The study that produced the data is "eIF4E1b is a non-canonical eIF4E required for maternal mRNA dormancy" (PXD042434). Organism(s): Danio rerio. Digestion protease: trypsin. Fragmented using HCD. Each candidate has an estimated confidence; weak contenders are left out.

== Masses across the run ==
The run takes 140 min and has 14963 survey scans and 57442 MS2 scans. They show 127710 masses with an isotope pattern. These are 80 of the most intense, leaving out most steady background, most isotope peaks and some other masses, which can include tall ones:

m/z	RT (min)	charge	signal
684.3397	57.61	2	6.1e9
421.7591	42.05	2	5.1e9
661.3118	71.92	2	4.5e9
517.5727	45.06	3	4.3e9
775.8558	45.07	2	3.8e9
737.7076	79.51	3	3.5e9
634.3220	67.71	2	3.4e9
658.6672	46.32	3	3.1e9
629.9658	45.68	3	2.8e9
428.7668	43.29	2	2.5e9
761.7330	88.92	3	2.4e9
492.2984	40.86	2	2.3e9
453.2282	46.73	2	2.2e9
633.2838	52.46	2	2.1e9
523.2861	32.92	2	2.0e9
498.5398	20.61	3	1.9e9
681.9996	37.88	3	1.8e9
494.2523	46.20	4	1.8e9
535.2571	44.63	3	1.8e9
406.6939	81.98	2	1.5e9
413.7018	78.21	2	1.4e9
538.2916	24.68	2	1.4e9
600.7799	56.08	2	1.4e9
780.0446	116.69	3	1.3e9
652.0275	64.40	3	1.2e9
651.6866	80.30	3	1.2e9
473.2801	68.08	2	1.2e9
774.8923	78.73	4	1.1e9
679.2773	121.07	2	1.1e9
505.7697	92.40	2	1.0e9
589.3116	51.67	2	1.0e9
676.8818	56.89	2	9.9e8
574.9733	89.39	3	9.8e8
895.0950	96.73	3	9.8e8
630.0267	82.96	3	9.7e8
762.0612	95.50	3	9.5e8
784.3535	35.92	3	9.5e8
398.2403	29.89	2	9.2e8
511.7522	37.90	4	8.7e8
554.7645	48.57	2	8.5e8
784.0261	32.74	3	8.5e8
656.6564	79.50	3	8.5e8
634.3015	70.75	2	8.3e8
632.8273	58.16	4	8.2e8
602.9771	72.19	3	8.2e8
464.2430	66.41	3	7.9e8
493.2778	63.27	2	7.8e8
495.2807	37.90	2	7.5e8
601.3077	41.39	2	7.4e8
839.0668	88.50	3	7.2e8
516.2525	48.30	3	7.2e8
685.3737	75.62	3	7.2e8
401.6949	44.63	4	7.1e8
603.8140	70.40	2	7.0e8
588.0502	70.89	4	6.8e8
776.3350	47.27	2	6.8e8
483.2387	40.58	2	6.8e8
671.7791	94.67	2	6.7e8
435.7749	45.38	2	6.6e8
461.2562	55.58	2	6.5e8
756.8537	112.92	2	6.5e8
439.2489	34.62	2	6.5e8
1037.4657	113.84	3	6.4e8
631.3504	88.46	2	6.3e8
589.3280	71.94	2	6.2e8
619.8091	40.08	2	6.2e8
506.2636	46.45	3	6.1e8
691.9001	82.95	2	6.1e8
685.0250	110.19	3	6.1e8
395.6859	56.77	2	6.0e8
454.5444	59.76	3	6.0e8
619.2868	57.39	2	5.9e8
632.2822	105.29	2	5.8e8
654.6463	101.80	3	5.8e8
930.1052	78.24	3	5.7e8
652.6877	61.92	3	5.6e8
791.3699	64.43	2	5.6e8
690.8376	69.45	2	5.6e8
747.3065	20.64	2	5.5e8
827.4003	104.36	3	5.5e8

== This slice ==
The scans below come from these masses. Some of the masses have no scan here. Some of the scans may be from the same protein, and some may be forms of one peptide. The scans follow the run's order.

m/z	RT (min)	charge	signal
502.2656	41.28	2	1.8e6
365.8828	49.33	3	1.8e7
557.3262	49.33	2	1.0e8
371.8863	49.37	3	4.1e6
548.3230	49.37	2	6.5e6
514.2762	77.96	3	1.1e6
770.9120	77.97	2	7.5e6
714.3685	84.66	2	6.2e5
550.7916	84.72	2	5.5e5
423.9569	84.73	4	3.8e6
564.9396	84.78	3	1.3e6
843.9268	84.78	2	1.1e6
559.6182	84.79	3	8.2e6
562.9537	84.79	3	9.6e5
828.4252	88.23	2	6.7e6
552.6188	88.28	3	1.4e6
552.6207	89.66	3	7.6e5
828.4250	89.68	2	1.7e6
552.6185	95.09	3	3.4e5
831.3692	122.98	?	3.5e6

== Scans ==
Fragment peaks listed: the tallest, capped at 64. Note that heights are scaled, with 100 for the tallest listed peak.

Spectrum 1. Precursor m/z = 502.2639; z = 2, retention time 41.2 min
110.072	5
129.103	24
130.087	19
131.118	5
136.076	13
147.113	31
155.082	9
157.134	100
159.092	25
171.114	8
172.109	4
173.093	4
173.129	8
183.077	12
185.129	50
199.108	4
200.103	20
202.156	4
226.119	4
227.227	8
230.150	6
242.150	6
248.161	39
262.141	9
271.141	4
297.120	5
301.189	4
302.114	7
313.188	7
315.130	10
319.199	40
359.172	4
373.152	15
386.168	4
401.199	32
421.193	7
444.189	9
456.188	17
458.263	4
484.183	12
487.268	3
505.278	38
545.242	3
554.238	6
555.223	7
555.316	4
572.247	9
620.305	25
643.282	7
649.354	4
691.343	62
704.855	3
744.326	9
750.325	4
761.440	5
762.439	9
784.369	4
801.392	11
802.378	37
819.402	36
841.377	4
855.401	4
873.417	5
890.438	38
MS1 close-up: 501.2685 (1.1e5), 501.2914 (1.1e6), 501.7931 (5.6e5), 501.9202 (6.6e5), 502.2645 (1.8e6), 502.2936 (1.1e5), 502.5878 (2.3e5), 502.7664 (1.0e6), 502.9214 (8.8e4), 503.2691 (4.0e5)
Proposed peptide: LAQADWATK
Confidence: 0.99
From: Myosin-9 isoform X1 (myh9b, A0AC58J082)
Ions assigned:
| m/z | ion |
|---|---|
| 147.113 | y1 |
| 248.161 | y2 |
| 319.199 | y3 |
| 505.278 | y4 |
| 620.305 | y5 |
| 691.343 | y6 |
| 819.402 | y7 |
| 890.438 | y8 |
| 185.129 | b2 |
| 313.188 | b3 |
| 129.103 | y1-18 |
| 130.087 | y1-17 |
| 230.150 | y2-18 |
| 301.189 | y3-18 |
| 487.268 | y4-18 |
| 801.392 | y7-18 |
| 802.378 | y7-17 |
| 401.199 | y7-18^2 |
| 873.417 | y8-17 |
| 157.134 | a2 |
| 155.082 | internal AT-18 |
| 172.109 | internal AQ-28 |
| 173.093 | internal AT |
| 200.103 | internal AQ |
| 271.141 | internal AQA |
| 302.114 | internal DW |
| 315.130 | internal QAD |
| 359.172 | internal WAT |
| 373.152 | internal ADW |
| 386.168 | internal AQAD |
| 444.189 | internal ADWA |
| 159.092 | immonium W |

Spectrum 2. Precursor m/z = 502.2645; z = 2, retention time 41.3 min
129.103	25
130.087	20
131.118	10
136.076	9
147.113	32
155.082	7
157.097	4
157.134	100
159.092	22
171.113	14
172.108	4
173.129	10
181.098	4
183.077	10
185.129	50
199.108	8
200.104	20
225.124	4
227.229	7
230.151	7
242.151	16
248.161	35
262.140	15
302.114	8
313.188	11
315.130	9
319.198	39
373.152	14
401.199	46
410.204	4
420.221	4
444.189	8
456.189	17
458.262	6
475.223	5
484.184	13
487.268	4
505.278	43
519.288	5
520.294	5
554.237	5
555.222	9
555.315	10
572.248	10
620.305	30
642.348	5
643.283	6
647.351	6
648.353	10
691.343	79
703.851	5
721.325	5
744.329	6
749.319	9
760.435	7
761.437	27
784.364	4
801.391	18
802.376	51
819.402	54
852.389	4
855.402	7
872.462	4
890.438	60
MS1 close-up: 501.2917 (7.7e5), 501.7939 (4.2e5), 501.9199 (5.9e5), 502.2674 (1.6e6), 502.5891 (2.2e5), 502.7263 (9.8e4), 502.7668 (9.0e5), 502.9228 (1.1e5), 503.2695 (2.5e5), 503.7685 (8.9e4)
Same precursor as scan 1 and at about the same time. The peaks in common include scan 1's y1, y2, y3, y4, y5, y6, y7 and y8.
Proposed peptide: LAQADWATK
Confidence: 0.99
From: Myosin-9 isoform X1 (myh9b, A0AC58J082)
Ions assigned:
| m/z | ion |
|---|---|
| 147.113 | y1 |
| 248.161 | y2 |
| 319.198 | y3 |
| 505.278 | y4 |
| 620.305 | y5 |
| 691.343 | y6 |
| 819.402 | y7 |
| 410.204 | y7^2 |
| 890.438 | y8 |
| 185.129 | b2 |
| 313.188 | b3 |
| 129.103 | y1-18 |
| 130.087 | y1-17 |
| 230.151 | y2-18 |
| 487.268 | y4-18 |
| 801.391 | y7-18 |
| 802.376 | y7-17 |
| 401.199 | y7-18^2 |
| 157.134 | a2 |
| 172.108 | internal AQ-28 |
| 200.104 | internal AQ |
| 302.114 | internal DW |
| 315.130 | internal QAD |
| 373.152 | internal ADW |
| 444.189 | internal ADWA |
| 159.092 | immonium W |

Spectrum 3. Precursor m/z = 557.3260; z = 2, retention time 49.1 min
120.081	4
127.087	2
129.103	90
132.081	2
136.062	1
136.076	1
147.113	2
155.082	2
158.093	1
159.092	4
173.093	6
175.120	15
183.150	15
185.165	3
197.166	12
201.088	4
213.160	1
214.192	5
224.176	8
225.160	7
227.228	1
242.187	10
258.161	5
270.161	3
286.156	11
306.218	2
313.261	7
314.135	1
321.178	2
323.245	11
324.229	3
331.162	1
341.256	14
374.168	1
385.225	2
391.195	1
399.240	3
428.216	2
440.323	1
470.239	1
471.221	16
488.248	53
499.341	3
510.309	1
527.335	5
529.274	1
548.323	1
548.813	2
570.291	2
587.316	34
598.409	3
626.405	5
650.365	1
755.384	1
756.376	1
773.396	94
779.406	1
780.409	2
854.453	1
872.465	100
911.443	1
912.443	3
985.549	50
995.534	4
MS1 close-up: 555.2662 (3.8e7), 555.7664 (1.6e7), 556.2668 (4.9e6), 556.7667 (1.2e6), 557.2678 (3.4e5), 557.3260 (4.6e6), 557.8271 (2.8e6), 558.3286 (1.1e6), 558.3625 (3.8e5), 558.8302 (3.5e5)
Proposed peptide: KLVWVPSER
Confidence: 0.99
From: Myosin-9 isoform X1 (myh9b, A0AC58J082)
Ions assigned:
| m/z | ion |
|---|---|
| 175.120 | y1 |
| 391.195 | y3 |
| 488.248 | y4 |
| 587.316 | y5 |
| 773.396 | y6 |
| 872.465 | y7 |
| 985.549 | y8 |
| 242.187 | b2 |
| 341.256 | b3 |
| 527.335 | b4 |
| 626.405 | b5 |
| 158.093 | y1-17 |
| 374.168 | y3-17 |
| 470.239 | y4-18 |
| 471.221 | y4-17 |
| 570.291 | y5-17 |
| 755.384 | y6-18 |
| 756.376 | y6-17 |
| 854.453 | y7-18 |
| 224.176 | b2-18 |
| 225.160 | b2-17 |
| 323.245 | b3-18 |
| 324.229 | b3-17 |
| 510.309 | b4-17 |
| 214.192 | a2 |
| 313.261 | a3 |
| 499.341 | a4 |
| 598.409 | a5 |
| 548.323 | parent-18^2 |
| 548.813 | parent-17^2 |
| 185.165 | internal LV-28 |
| 213.160 | internal LV |
| 258.161 | internal VW-28 |
| 286.156 | internal VW |
| 314.135 | internal PSE |
| 385.225 | internal VWV |
| 399.240 | internal LVW |
| 159.092 | immonium W |

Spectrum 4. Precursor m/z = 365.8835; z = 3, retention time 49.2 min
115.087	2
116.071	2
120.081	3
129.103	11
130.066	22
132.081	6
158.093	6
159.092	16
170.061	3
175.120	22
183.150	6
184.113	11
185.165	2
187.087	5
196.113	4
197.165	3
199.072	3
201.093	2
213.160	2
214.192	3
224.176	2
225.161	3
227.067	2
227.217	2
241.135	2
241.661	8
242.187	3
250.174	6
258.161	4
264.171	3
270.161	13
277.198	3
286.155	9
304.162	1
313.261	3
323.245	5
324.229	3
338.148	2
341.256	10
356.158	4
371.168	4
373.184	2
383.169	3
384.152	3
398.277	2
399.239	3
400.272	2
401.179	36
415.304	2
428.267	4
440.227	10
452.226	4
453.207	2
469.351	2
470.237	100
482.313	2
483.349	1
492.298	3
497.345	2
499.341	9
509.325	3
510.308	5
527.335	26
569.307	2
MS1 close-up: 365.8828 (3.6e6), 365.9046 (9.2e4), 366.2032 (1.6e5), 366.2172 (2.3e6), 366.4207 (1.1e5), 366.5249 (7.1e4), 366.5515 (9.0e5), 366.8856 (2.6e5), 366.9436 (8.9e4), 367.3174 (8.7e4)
Relative to scan 3, this peptide measures about 18.01 Da lighter. The peaks in common include scan 3's b2, b3, b4 and y1. Shifted by that mass: that scan's y3 to 373.184, y4 to 470.237, y5 to 569.307.
Proposed peptide: KLVWVPS(-h2o)ER
Confidence: 0.70
Other contenders: KLVWVPSE(-h2o)R, 0.15
From: Myosin-9 isoform X1 (myh9b, A0AC58J082)
Ions assigned, assuming the first:
| m/z | ion |
|---|---|
| 175.120 | y1 |
| 304.162 | y2 |
| 373.184 | y3 |
| 470.237 | y4 |
| 569.307 | y5 |
| 242.187 | b2 |
| 341.256 | b3 |
| 527.335 | b4 |
| 264.171 | b4^2 |
| 158.093 | y1-17 |
| 286.155 | y2-18 |
| 356.158 | y3-17 |
| 452.226 | y4-18 |
| 453.207 | y4-17 |
| 224.176 | b2-18 |
| 225.161 | b2-17 |
| 323.245 | b3-18 |
| 324.229 | b3-17 |
| 509.325 | b4-18 |
| 510.308 | b4-17 |
| 214.192 | a2 |
| 313.261 | a3 |
| 499.341 | a4 |
| 185.165 | internal LV-28 |
| 199.072 | internal S(-h2o)E |
| 213.160 | internal LV |
| 399.239 | internal LVW |
| 159.092 | immonium W |

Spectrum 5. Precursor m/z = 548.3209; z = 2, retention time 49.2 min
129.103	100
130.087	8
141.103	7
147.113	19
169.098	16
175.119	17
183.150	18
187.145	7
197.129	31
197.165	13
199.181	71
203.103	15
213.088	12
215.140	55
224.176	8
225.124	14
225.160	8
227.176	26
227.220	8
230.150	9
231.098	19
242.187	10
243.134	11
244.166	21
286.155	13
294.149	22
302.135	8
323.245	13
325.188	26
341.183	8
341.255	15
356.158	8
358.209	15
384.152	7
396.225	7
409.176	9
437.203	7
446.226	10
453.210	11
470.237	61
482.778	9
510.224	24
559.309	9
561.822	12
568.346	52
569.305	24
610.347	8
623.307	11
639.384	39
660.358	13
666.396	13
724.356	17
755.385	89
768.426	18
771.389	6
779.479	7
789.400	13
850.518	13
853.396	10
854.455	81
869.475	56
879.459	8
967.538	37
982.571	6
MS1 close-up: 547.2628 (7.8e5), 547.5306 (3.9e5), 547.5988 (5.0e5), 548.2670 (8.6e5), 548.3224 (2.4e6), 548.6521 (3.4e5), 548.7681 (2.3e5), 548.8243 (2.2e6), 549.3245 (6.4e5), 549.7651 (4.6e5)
Compared with scan 3, the neutral mass is about 18.01 Da lighter. Recurring here: scan 3's b2, b3 and y1. Shifted by that mass: scan 3's y4 to 470.237, y5 to 569.305, y6 to 755.385, y7 to 854.455, y8 to 967.538.
Proposed peptide: KLVWVPSE(-h2o)R
Confidence: 0.60
Other contenders: KLVWVPS(-h2o)ER, 0.30
From: Myosin-9 isoform X1 (myh9b, A0AC58J082)
Ions assigned, assuming the first:
| m/z | ion |
|---|---|
| 175.119 | y1 |
| 470.237 | y4 |
| 569.305 | y5 |
| 755.385 | y6 |
| 854.455 | y7 |
| 967.538 | y8 |
| 242.187 | b2 |
| 341.255 | b3 |
| 356.158 | y3-17 |
| 453.210 | y4-17 |
| 224.176 | b2-18 |
| 225.160 | b2-17 |
| 323.245 | b3-18 |

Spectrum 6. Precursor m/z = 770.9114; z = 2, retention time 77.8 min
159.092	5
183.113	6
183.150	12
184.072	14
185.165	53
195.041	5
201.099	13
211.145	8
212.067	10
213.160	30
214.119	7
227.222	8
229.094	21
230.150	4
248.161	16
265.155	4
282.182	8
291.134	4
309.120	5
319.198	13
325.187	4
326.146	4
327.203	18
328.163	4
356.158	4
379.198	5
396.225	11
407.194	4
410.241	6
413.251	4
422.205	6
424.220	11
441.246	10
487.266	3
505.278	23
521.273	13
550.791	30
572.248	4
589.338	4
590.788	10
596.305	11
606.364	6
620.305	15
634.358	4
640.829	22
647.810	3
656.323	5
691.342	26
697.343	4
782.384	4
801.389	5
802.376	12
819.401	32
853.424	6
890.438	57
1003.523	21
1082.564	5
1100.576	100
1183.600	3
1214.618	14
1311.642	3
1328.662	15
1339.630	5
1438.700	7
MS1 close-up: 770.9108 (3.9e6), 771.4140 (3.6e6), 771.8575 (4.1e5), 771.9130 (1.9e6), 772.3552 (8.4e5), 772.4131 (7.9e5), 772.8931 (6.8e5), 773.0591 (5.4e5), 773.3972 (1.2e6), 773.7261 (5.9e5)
Compared with scan 2, the neutral mass is about 537.29 Da heavier. Shared peaks include scan 2's y2, y3, y4, y5, y6, y7 and y8.
Proposed peptide: LVNNPLAQADWATK
Confidence: 0.99
From: Myosin-9 isoform X1 (myh9b, A0AC58J082)
Ions assigned:
| m/z | ion |
|---|---|
| 248.161 | y2 |
| 319.198 | y3 |
| 505.278 | y4 |
| 620.305 | y5 |
| 691.342 | y6 |
| 819.401 | y7 |
| 890.438 | y8 |
| 1003.523 | y9 |
| 1100.576 | y10 |
| 550.791 | y10^2 |
| 1214.618 | y11 |
| 1328.662 | y12 |
| 213.160 | b2 |
| 327.203 | b3 |
| 441.246 | b4 |
| 230.150 | y2-18 |
| 487.266 | y4-18 |
| 801.389 | y7-18 |
| 802.376 | y7-17 |
| 1082.564 | y10-18 |
| 1311.642 | y12-17 |
| 656.323 | y12-17^2 |
| 424.220 | b4-17 |
| 521.273 | b5-17 |
| 634.358 | b6-17 |
| 185.165 | a2 |
| 413.251 | a4 |
| 183.150 | internal PL-28 |
| 201.099 | internal NN-28 |
| 211.145 | internal PL |
| 214.119 | internal VN |
| 229.094 | internal NN |
| 282.182 | internal PLA |
| 325.187 | internal NPL |
| 326.146 | internal NNP |
| 328.163 | internal VNN |
| 396.225 | internal NPLA |
| 410.241 | internal PLAQ |
| 596.305 | internal PLAQAD |
| 159.092 | immonium W |

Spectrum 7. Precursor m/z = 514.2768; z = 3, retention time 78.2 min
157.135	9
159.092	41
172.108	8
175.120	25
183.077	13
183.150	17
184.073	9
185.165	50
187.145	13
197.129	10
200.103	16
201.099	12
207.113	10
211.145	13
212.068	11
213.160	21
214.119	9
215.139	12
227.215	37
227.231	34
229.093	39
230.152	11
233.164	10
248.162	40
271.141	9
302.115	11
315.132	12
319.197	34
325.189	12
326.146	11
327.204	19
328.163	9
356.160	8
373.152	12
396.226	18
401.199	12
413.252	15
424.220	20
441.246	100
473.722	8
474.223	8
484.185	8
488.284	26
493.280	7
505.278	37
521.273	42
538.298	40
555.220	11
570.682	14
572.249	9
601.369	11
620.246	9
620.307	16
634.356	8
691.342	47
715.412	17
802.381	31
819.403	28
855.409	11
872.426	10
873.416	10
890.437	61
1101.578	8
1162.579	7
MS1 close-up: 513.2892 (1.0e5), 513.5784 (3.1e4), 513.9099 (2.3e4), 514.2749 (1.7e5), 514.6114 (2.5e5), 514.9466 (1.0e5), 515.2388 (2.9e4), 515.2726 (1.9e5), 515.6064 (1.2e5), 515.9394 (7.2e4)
The same neutral mass as scan 6, at another charge and at about the same time. Shared peaks include scan 6's b4, y2, y3, y4, y5, y6, y7 and y8.
Proposed peptide: LVNNPLAQADWATK
Confidence: 0.99
From: Myosin-9 isoform X1 (myh9b, A0AC58J082)
Ions assigned:
| m/z | ion |
|---|---|
| 248.162 | y2 |
| 319.197 | y3 |
| 505.278 | y4 |
| 620.307 | y5 |
| 691.342 | y6 |
| 819.403 | y7 |
| 890.437 | y8 |
| 213.160 | b2 |
| 327.204 | b3 |
| 441.246 | b4 |
| 538.298 | b5 |
| 230.152 | y2-18 |
| 802.381 | y7-17 |
| 401.199 | y7-18^2 |
| 872.426 | y8-18 |
| 873.416 | y8-17 |
| 424.220 | b4-17 |
| 521.273 | b5-17 |
| 634.356 | b6-17 |
| 185.165 | a2 |
| 413.252 | a4 |
| 172.108 | internal AQ-28 |
| 183.150 | internal PL-28 |
| 200.103 | internal AQ |
| 201.099 | internal NN-28 |
| 211.145 | internal PL |
| 214.119 | internal VN |
| 229.093 | internal NN |
| 271.141 | internal AQA |
| 302.115 | internal DW |
| 315.132 | internal QAD |
| 325.189 | internal NPL |
| 326.146 | internal NNP |
| 328.163 | internal VNN |
| 373.152 | internal ADW |
| 396.226 | internal NPLA |
| 159.092 | immonium W |

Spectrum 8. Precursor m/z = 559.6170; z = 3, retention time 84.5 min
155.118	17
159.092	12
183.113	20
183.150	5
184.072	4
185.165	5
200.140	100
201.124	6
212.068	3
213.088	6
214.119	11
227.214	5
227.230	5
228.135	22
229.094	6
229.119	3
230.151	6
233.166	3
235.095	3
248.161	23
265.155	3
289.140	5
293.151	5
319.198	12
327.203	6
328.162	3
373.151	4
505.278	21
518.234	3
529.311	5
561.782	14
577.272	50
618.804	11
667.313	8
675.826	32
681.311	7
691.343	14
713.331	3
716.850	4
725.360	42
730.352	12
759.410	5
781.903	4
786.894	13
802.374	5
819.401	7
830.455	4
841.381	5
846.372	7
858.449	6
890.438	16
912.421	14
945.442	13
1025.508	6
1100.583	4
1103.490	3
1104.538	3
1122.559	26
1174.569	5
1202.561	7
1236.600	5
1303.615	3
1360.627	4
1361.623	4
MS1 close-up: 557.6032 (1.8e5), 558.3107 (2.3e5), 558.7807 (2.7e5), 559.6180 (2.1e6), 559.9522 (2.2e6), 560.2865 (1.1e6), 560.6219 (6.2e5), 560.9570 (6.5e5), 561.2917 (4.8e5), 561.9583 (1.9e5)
Compared with scan 7, this peptide measures about 136.02 Da heavier. Shared peaks include that scan's y2, y3 and y4.
Proposed peptide: NLVNNPLAQADWATK plus a sodium ion in place of a proton (+21.982 Da), site not determined
Confidence: 0.90
From: Myosin-9 isoform X1 (myh9b, A0AC58J082)
Ions assigned:
| m/z | ion |
|---|---|
| 248.161 | y2 |
| 319.198 | y3 |
| 505.278 | y4 |
| 713.331 | y6 |
| 841.381 | y7 |
| 912.421 | y8 |
| 1025.508 | y9 |
| 1122.559 | y10 |
| 561.782 | y10^2 |
| 1236.600 | y11 |
| 618.804 | y11^2 |
| 675.826 | y12^2 |
| 725.360 | y13^2 |
| 781.903 | y14^2 |
| 228.135 | b2 |
| 327.203 | b3 |
| 230.151 | y2-18 |
| 1104.538 | y10-18 |
| 667.313 | y12-17^2 |
| 716.850 | y13-17^2 |
| 200.140 | a2 |
| 214.119 | internal VN |
| 229.094 | internal NN |
| 328.162 | internal VNN |
| 159.092 | immonium W |

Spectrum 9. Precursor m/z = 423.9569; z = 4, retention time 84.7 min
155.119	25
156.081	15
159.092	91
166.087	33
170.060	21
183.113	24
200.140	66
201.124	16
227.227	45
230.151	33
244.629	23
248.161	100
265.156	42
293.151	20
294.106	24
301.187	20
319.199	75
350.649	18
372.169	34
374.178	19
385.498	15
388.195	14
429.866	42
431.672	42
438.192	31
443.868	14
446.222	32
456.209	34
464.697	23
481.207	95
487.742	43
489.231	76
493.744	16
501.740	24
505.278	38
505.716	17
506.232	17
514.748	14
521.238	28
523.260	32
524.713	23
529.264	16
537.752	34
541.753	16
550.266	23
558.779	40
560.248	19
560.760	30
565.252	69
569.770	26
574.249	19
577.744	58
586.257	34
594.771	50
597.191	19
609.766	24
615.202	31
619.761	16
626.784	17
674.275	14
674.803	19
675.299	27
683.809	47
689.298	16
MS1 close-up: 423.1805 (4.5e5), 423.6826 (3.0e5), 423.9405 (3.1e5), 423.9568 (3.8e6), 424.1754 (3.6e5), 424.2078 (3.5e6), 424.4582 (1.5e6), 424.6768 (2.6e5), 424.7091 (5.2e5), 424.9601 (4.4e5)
Relative to scan 8, the neutral mass is about 15.97 Da heavier. The peaks in common include that scan's y2, y3 and y4. Moved by the same mass, divided by the ion's charge: scan 8's y10^2 to 569.770, y11^2 to 626.784, y12^2 to 683.809.
Proposed peptide: NLVNNPLAQADWATK + a calcium ion in place of two protons (+37.947 Da) (site open)
Confidence: 0.90
From: Myosin-9 isoform X1 (myh9b, A0AC58J082)
Ions assigned:
| m/z | ion |
|---|---|
| 248.161 | y2 |
| 319.199 | y3 |
| 505.278 | y4 |
| 464.697 | y8^2 |
| 521.238 | y9^2 |
| 569.770 | y10^2 |
| 626.784 | y11^2 |
| 683.809 | y12^2 |
| 230.151 | y2-18 |
| 301.187 | y3-18 |
| 244.629 | y4-17^2 |
| 560.760 | y10-18^2 |
| 674.803 | y12-18^2 |
| 675.299 | y12-17^2 |
| 200.140 | a2 |
| 159.092 | immonium W |

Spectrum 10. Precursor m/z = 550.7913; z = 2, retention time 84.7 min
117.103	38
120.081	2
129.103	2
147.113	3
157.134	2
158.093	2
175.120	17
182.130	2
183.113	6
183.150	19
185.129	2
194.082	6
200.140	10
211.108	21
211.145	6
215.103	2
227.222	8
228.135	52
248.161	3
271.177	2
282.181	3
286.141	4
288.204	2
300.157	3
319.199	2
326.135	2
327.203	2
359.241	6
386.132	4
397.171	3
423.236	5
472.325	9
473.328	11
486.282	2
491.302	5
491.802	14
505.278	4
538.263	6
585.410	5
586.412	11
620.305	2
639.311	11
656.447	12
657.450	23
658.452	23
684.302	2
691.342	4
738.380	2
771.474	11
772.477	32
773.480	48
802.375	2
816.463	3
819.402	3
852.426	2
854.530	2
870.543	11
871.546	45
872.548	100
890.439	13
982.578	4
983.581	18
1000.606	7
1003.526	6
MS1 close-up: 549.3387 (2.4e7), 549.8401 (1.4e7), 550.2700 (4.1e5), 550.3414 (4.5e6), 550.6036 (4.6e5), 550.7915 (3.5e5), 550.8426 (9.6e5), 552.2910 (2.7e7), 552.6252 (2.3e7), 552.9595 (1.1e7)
Against scan 2, this peptide measures about 97.05 Da heavier. Shared peaks include scan 2's y1, y2, y3, y4, y5, y6, y7 and y8. Shifted by that mass: scan 2's b2 to 282.181 (b3 here).
Proposed peptide: PLAQADWATK
Confidence: 0.90
From: Myosin-9 isoform X1 (myh9b, A0AC58J082)
Ions assigned:
| m/z | ion |
|---|---|
| 147.113 | y1 |
| 248.161 | y2 |
| 319.199 | y3 |
| 505.278 | y4 |
| 620.305 | y5 |
| 691.342 | y6 |
| 819.402 | y7 |
| 890.439 | y8 |
| 1003.526 | y9 |
| 211.145 | b2 |
| 282.181 | b3 |
| 129.103 | y1-18 |
| 802.375 | y7-17 |
| 183.150 | a2 |

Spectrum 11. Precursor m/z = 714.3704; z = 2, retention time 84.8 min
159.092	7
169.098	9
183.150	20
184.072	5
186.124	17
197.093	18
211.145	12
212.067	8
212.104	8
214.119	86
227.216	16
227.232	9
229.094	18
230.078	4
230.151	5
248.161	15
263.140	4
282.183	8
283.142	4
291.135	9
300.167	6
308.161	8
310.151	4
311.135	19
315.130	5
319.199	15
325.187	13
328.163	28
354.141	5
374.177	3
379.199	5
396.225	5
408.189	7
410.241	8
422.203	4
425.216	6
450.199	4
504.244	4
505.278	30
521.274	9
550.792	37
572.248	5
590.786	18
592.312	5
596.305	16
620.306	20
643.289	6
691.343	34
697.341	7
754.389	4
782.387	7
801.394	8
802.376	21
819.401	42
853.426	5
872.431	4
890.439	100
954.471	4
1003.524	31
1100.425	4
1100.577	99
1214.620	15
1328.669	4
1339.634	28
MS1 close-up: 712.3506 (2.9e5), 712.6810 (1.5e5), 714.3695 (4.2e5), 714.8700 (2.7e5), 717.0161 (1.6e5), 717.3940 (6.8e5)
Against scan 6, this peptide measures about 113.08 Da lighter. Recurring here: that scan's y6, y7, y8, y9, y10, y10^2, y11 and y12. Moved by the same mass: scan 6's b3 to 214.119 (b2 here), b4 to 328.163 (b3 here).
Proposed peptide: VNNPLAQADWATK
Confidence: 0.99
From: Myosin-9 isoform X1 (myh9b, A0AC58J082)
Ions assigned:
| m/z | ion |
|---|---|
| 248.161 | y2 |
| 319.199 | y3 |
| 505.278 | y4 |
| 620.306 | y5 |
| 691.343 | y6 |
| 819.401 | y7 |
| 890.439 | y8 |
| 1003.524 | y9 |
| 1100.577 | y10 |
| 550.792 | y10^2 |
| 1214.620 | y11 |
| 1328.669 | y12 |
| 214.119 | b2 |
| 328.163 | b3 |
| 425.216 | b4 |
| 230.151 | y2-18 |
| 801.394 | y7-18 |
| 802.376 | y7-17 |
| 872.431 | y8-18 |
| 197.093 | b2-17 |
| 310.151 | b3-18 |
| 311.135 | b3-17 |
| 408.189 | b4-17 |
| 521.274 | b5-17 |
| 592.312 | b6-17 |
| 186.124 | a2 |
| 300.167 | a3 |
| 183.150 | internal PL-28 |
| 211.145 | internal PL |
| 212.104 | internal NP |
| 229.094 | internal NN |
| 282.183 | internal PLA |
| 315.130 | internal QAD |
| 325.187 | internal NPL |
| 396.225 | internal NPLA |
| 410.241 | internal PLAQ |
| 596.305 | internal PLAQAD |
| 159.092 | immonium W |

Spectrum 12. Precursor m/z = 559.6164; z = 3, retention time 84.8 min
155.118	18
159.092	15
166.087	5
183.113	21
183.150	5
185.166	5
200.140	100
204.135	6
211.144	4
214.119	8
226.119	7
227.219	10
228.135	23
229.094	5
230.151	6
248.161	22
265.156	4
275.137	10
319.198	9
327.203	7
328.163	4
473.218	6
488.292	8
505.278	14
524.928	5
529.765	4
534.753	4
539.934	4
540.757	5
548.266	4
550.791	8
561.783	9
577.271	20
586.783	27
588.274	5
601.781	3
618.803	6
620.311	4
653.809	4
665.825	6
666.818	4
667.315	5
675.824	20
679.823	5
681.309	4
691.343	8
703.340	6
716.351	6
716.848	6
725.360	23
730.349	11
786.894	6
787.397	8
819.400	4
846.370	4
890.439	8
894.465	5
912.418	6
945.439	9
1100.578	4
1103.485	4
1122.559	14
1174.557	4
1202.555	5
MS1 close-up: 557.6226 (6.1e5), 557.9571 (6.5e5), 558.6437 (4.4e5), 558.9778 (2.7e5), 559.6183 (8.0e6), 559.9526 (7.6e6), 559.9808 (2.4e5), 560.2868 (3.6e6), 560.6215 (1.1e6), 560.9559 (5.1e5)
The same neutral mass and time as scan 8, whose y3, y4, y8, y10, y10^2, y11^2, y12^2 and y13^2 are here too. So this is probably the same peptide, though this scan can't settle it alone.
Proposed peptide: unassigned

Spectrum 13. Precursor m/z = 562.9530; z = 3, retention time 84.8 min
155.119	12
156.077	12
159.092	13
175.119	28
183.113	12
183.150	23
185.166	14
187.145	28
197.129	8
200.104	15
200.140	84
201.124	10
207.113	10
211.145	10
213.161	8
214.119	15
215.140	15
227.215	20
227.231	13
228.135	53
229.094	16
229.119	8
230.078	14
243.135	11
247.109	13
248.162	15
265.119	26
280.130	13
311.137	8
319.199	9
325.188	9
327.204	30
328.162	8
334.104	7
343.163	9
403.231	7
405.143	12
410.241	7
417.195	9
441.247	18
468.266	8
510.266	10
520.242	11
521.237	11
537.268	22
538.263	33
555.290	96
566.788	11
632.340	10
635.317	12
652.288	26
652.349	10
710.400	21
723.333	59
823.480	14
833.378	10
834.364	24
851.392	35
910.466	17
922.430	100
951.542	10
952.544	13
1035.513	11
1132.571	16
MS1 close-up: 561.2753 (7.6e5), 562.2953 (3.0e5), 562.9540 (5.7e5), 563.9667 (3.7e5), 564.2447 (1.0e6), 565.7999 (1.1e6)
Against scan 9, this peptide measures about 5.96 Da lighter. Recurring here: that scan's y2 and y3. Moved by the same mass, divided by the ion's charge: that scan's y10^2 to 566.788.
Proposed peptide: NLVNNPLAQADW(diox)ATK
Confidence: 0.90
From: Myosin-9 isoform X1 (myh9b, A0AC58J082)
Ions assigned:
| m/z | ion |
|---|---|
| 248.162 | y2 |
| 319.199 | y3 |
| 537.268 | y4 |
| 723.333 | y6 |
| 851.392 | y7 |
| 922.430 | y8 |
| 1035.513 | y9 |
| 1132.571 | y10 |
| 566.788 | y10^2 |
| 228.135 | b2 |
| 327.204 | b3 |
| 441.247 | b4 |
| 555.290 | b5 |
| 652.349 | b6 |
| 520.242 | y4-17 |
| 833.378 | y7-18 |
| 834.364 | y7-17 |
| 417.195 | y7-18^2 |
| 538.263 | b5-17 |
| 635.317 | b6-17 |
| 200.140 | a2 |
| 183.150 | internal PL-28 |
| 185.166 | internal LV-28 |
| 200.104 | internal AQ |
| 211.145 | internal PL |
| 213.161 | internal LV |
| 214.119 | internal VN |
| 229.094 | internal NN |
| 325.188 | internal NPL |
| 328.162 | internal VNN |
| 334.104 | internal DW(diox) |
| 405.143 | internal ADW(diox) |
| 410.241 | internal PLAQ |
| 159.092 | immonium W |

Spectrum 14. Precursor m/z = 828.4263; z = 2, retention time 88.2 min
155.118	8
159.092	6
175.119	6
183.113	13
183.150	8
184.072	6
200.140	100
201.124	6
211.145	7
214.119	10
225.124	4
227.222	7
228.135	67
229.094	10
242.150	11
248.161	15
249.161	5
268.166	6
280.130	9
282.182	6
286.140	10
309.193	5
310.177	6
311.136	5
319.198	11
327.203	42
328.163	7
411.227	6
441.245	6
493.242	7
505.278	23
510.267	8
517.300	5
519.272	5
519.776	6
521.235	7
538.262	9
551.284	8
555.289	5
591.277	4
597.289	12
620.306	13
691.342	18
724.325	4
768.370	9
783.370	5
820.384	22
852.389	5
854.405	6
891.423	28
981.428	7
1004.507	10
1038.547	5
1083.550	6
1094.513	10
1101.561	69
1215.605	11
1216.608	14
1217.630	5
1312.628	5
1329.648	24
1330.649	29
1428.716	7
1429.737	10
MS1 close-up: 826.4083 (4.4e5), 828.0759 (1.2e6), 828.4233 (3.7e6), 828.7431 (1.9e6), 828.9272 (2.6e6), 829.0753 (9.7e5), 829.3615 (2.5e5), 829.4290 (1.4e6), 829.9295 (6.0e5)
Against scan 8, the neutral mass is about 20.99 Da lighter. Recurring here: scan 8's b2, b3, y2, y3 and y4. Moved by the same mass, divided by the ion's charge: that scan's y7 to 820.384, y8 to 891.423, y9 to 1004.507, y10 to 1101.561, y10^2 to 551.284.
Proposed peptide: NLVNNPLAQ(deam)ADWATK
Confidence: 0.99
From: Myosin-9 isoform X1 (myh9b, A0AC58J082)
Ions assigned:
| m/z | ion |
|---|---|
| 248.161 | y2 |
| 319.198 | y3 |
| 505.278 | y4 |
| 620.306 | y5 |
| 691.342 | y6 |
| 820.384 | y7 |
| 891.423 | y8 |
| 1004.507 | y9 |
| 1101.561 | y10 |
| 551.284 | y10^2 |
| 1215.605 | y11 |
| 1329.648 | y12 |
| 1428.716 | y13 |
| 228.135 | b2 |
| 327.203 | b3 |
| 441.245 | b4 |
| 555.289 | b5 |
| 1083.550 | y10-18 |
| 1312.628 | y12-17 |
| 309.193 | b3-18 |
| 310.177 | b3-17 |
| 538.262 | b5-17 |
| 200.140 | a2 |
| 183.150 | internal PL-28 |
| 211.145 | internal PL |
| 214.119 | internal VN |
| 229.094 | internal NN |
| 282.182 | internal PLA |
| 328.163 | internal VNN |
| 411.227 | internal PLAQ(deam) |
| 597.289 | internal PLAQ(deam)AD |
| 159.092 | immonium W |
| 1216.608 | y11 iso1 |
| 1330.649 | y12 iso1 |

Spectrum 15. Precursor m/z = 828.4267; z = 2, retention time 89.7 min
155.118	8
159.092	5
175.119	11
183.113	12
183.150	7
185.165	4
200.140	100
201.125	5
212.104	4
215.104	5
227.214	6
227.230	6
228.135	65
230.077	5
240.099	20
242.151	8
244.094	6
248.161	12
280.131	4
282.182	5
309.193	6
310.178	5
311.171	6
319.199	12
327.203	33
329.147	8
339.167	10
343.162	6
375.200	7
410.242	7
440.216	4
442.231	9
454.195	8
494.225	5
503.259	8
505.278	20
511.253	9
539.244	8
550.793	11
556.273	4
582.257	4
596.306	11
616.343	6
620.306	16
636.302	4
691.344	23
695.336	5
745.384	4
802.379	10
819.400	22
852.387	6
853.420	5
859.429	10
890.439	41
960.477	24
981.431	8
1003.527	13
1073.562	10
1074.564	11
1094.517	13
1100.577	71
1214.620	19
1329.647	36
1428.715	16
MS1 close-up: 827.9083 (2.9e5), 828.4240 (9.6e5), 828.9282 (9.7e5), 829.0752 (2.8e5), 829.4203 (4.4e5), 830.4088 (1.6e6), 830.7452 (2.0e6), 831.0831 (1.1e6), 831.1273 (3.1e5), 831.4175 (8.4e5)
The same precursor as scan 14, but 2 min later. A modification may sit on another residue here, which would move the fragments between the two sites. The peaks in common include scan 14's b3, y2, y3, y4, y5, y6, y12 and y13.
Proposed peptide: NLVN(deam)NPLAQADWATK
Confidence: 0.99
From: Myosin-9 isoform X1 (myh9b, A0AC58J082)
Ions assigned:
| m/z | ion |
|---|---|
| 248.161 | y2 |
| 319.199 | y3 |
| 505.278 | y4 |
| 620.306 | y5 |
| 691.344 | y6 |
| 819.400 | y7 |
| 890.439 | y8 |
| 1003.527 | y9 |
| 1100.577 | y10 |
| 550.793 | y10^2 |
| 1214.620 | y11 |
| 1329.647 | y12 |
| 1428.715 | y13 |
| 228.135 | b2 |
| 327.203 | b3 |
| 442.231 | b4 |
| 556.273 | b5 |
| 802.379 | y7-17 |
| 309.193 | b3-18 |
| 310.178 | b3-17 |
| 539.244 | b5-17 |
| 636.302 | b6-17 |
| 200.140 | a2 |
| 212.104 | internal NP |
| 215.104 | internal VN(deam) |
| 230.077 | internal N(deam)N |
| 282.182 | internal PLA |
| 329.147 | internal VN(deam)N |
| 410.242 | internal PLAQ |
| 440.216 | internal N(deam)NPL |
| 596.306 | internal PLAQAD |
| 159.092 | immonium W |

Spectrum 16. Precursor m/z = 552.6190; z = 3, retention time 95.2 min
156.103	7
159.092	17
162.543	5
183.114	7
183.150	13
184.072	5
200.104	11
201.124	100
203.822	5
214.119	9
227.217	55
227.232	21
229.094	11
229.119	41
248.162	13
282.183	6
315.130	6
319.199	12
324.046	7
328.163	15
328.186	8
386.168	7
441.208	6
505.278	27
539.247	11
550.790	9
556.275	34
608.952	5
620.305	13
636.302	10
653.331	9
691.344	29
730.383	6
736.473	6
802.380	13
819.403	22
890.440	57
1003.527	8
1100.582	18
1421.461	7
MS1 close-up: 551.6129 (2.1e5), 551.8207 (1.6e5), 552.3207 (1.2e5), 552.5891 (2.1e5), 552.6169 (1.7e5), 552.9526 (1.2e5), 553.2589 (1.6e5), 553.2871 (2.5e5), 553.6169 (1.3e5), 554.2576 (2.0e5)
The same neutral mass as scan 14, in a different charge state, but 7 min later. A modification may sit on another residue here, which would move the fragments between the two sites. Recurring here: that scan's y2, y3, y4, y5 and y6.
Proposed peptide: N(deam)LVNNPLAQADWATK
Confidence: 0.90
From: Myosin-9 isoform X1 (myh9b, A0AC58J082)
Ions assigned:
| m/z | ion |
|---|---|
| 248.162 | y2 |
| 319.199 | y3 |
| 505.278 | y4 |
| 620.305 | y5 |
| 691.344 | y6 |
| 819.403 | y7 |
| 890.440 | y8 |
| 1003.527 | y9 |
| 1100.582 | y10 |
| 550.790 | y10^2 |
| 229.119 | b2 |
| 328.186 | b3 |
| 556.275 | b5 |
| 653.331 | b6 |
| 802.380 | y7-17 |
| 539.247 | b5-17 |
| 636.302 | b6-17 |
| 201.124 | a2 |
| 200.104 | internal AQ |
| 214.119 | internal VN |
| 229.094 | internal NN |
| 282.183 | internal PLA |
| 315.130 | internal QAD |
| 328.163 | internal VNN |
| 386.168 | internal AQAD |
| 159.092 | immonium W |

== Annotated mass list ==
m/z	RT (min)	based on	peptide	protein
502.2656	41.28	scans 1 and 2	LAQADWATK	myh9b
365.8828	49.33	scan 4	KLVWVPS(-h2o)ER (site uncertain)	myh9b
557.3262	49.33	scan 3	KLVWVPSER	myh9b
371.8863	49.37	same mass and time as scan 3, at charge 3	KLVWVPSER	myh9b
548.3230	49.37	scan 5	KLVWVPSE(-h2o)R (site uncertain)	myh9b
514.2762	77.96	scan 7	LVNNPLAQADWATK	myh9b
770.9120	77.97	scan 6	LVNNPLAQADWATK	myh9b
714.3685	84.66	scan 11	VNNPLAQADWATK	myh9b
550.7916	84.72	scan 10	PLAQADWATK	myh9b
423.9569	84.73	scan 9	NLVNNPLAQADWATK + a calcium ion in place of two protons (+37.947 Da) (site open)	myh9b
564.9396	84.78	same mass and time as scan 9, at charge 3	NLVNNPLAQADWATK and a calcium ion in place of two protons (+37.947 Da), position not fixed by the fragments	myh9b
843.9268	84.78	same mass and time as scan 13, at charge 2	NLVNNPLAQADW(diox)ATK	myh9b
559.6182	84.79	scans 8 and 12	NLVNNPLAQADWATK and a sodium ion in place of a proton (+21.982 Da), position not fixed by the fragments	myh9b
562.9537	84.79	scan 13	NLVNNPLAQADW(diox)ATK	myh9b
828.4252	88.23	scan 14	NLVNNPLAQ(deam)ADWATK	myh9b
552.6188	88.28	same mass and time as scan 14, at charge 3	NLVNNPLAQ(deam)ADWATK	myh9b
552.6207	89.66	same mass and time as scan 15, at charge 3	NLVN(deam)NPLAQADWATK	myh9b
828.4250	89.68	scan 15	NLVN(deam)NPLAQADWATK	myh9b
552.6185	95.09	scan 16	N(deam)LVNNPLAQADWATK	myh9b
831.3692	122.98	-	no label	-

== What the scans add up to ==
- Scans 1, 2, 3, 4, 5, 6, 7, 8, 9, 10, 11, 13, 14, 15 and 16: 6 peptides of Myosin-9 isoform X1 (myh9b, A0AC58J082). These scans cover residues 13-36 of its 1960 residues.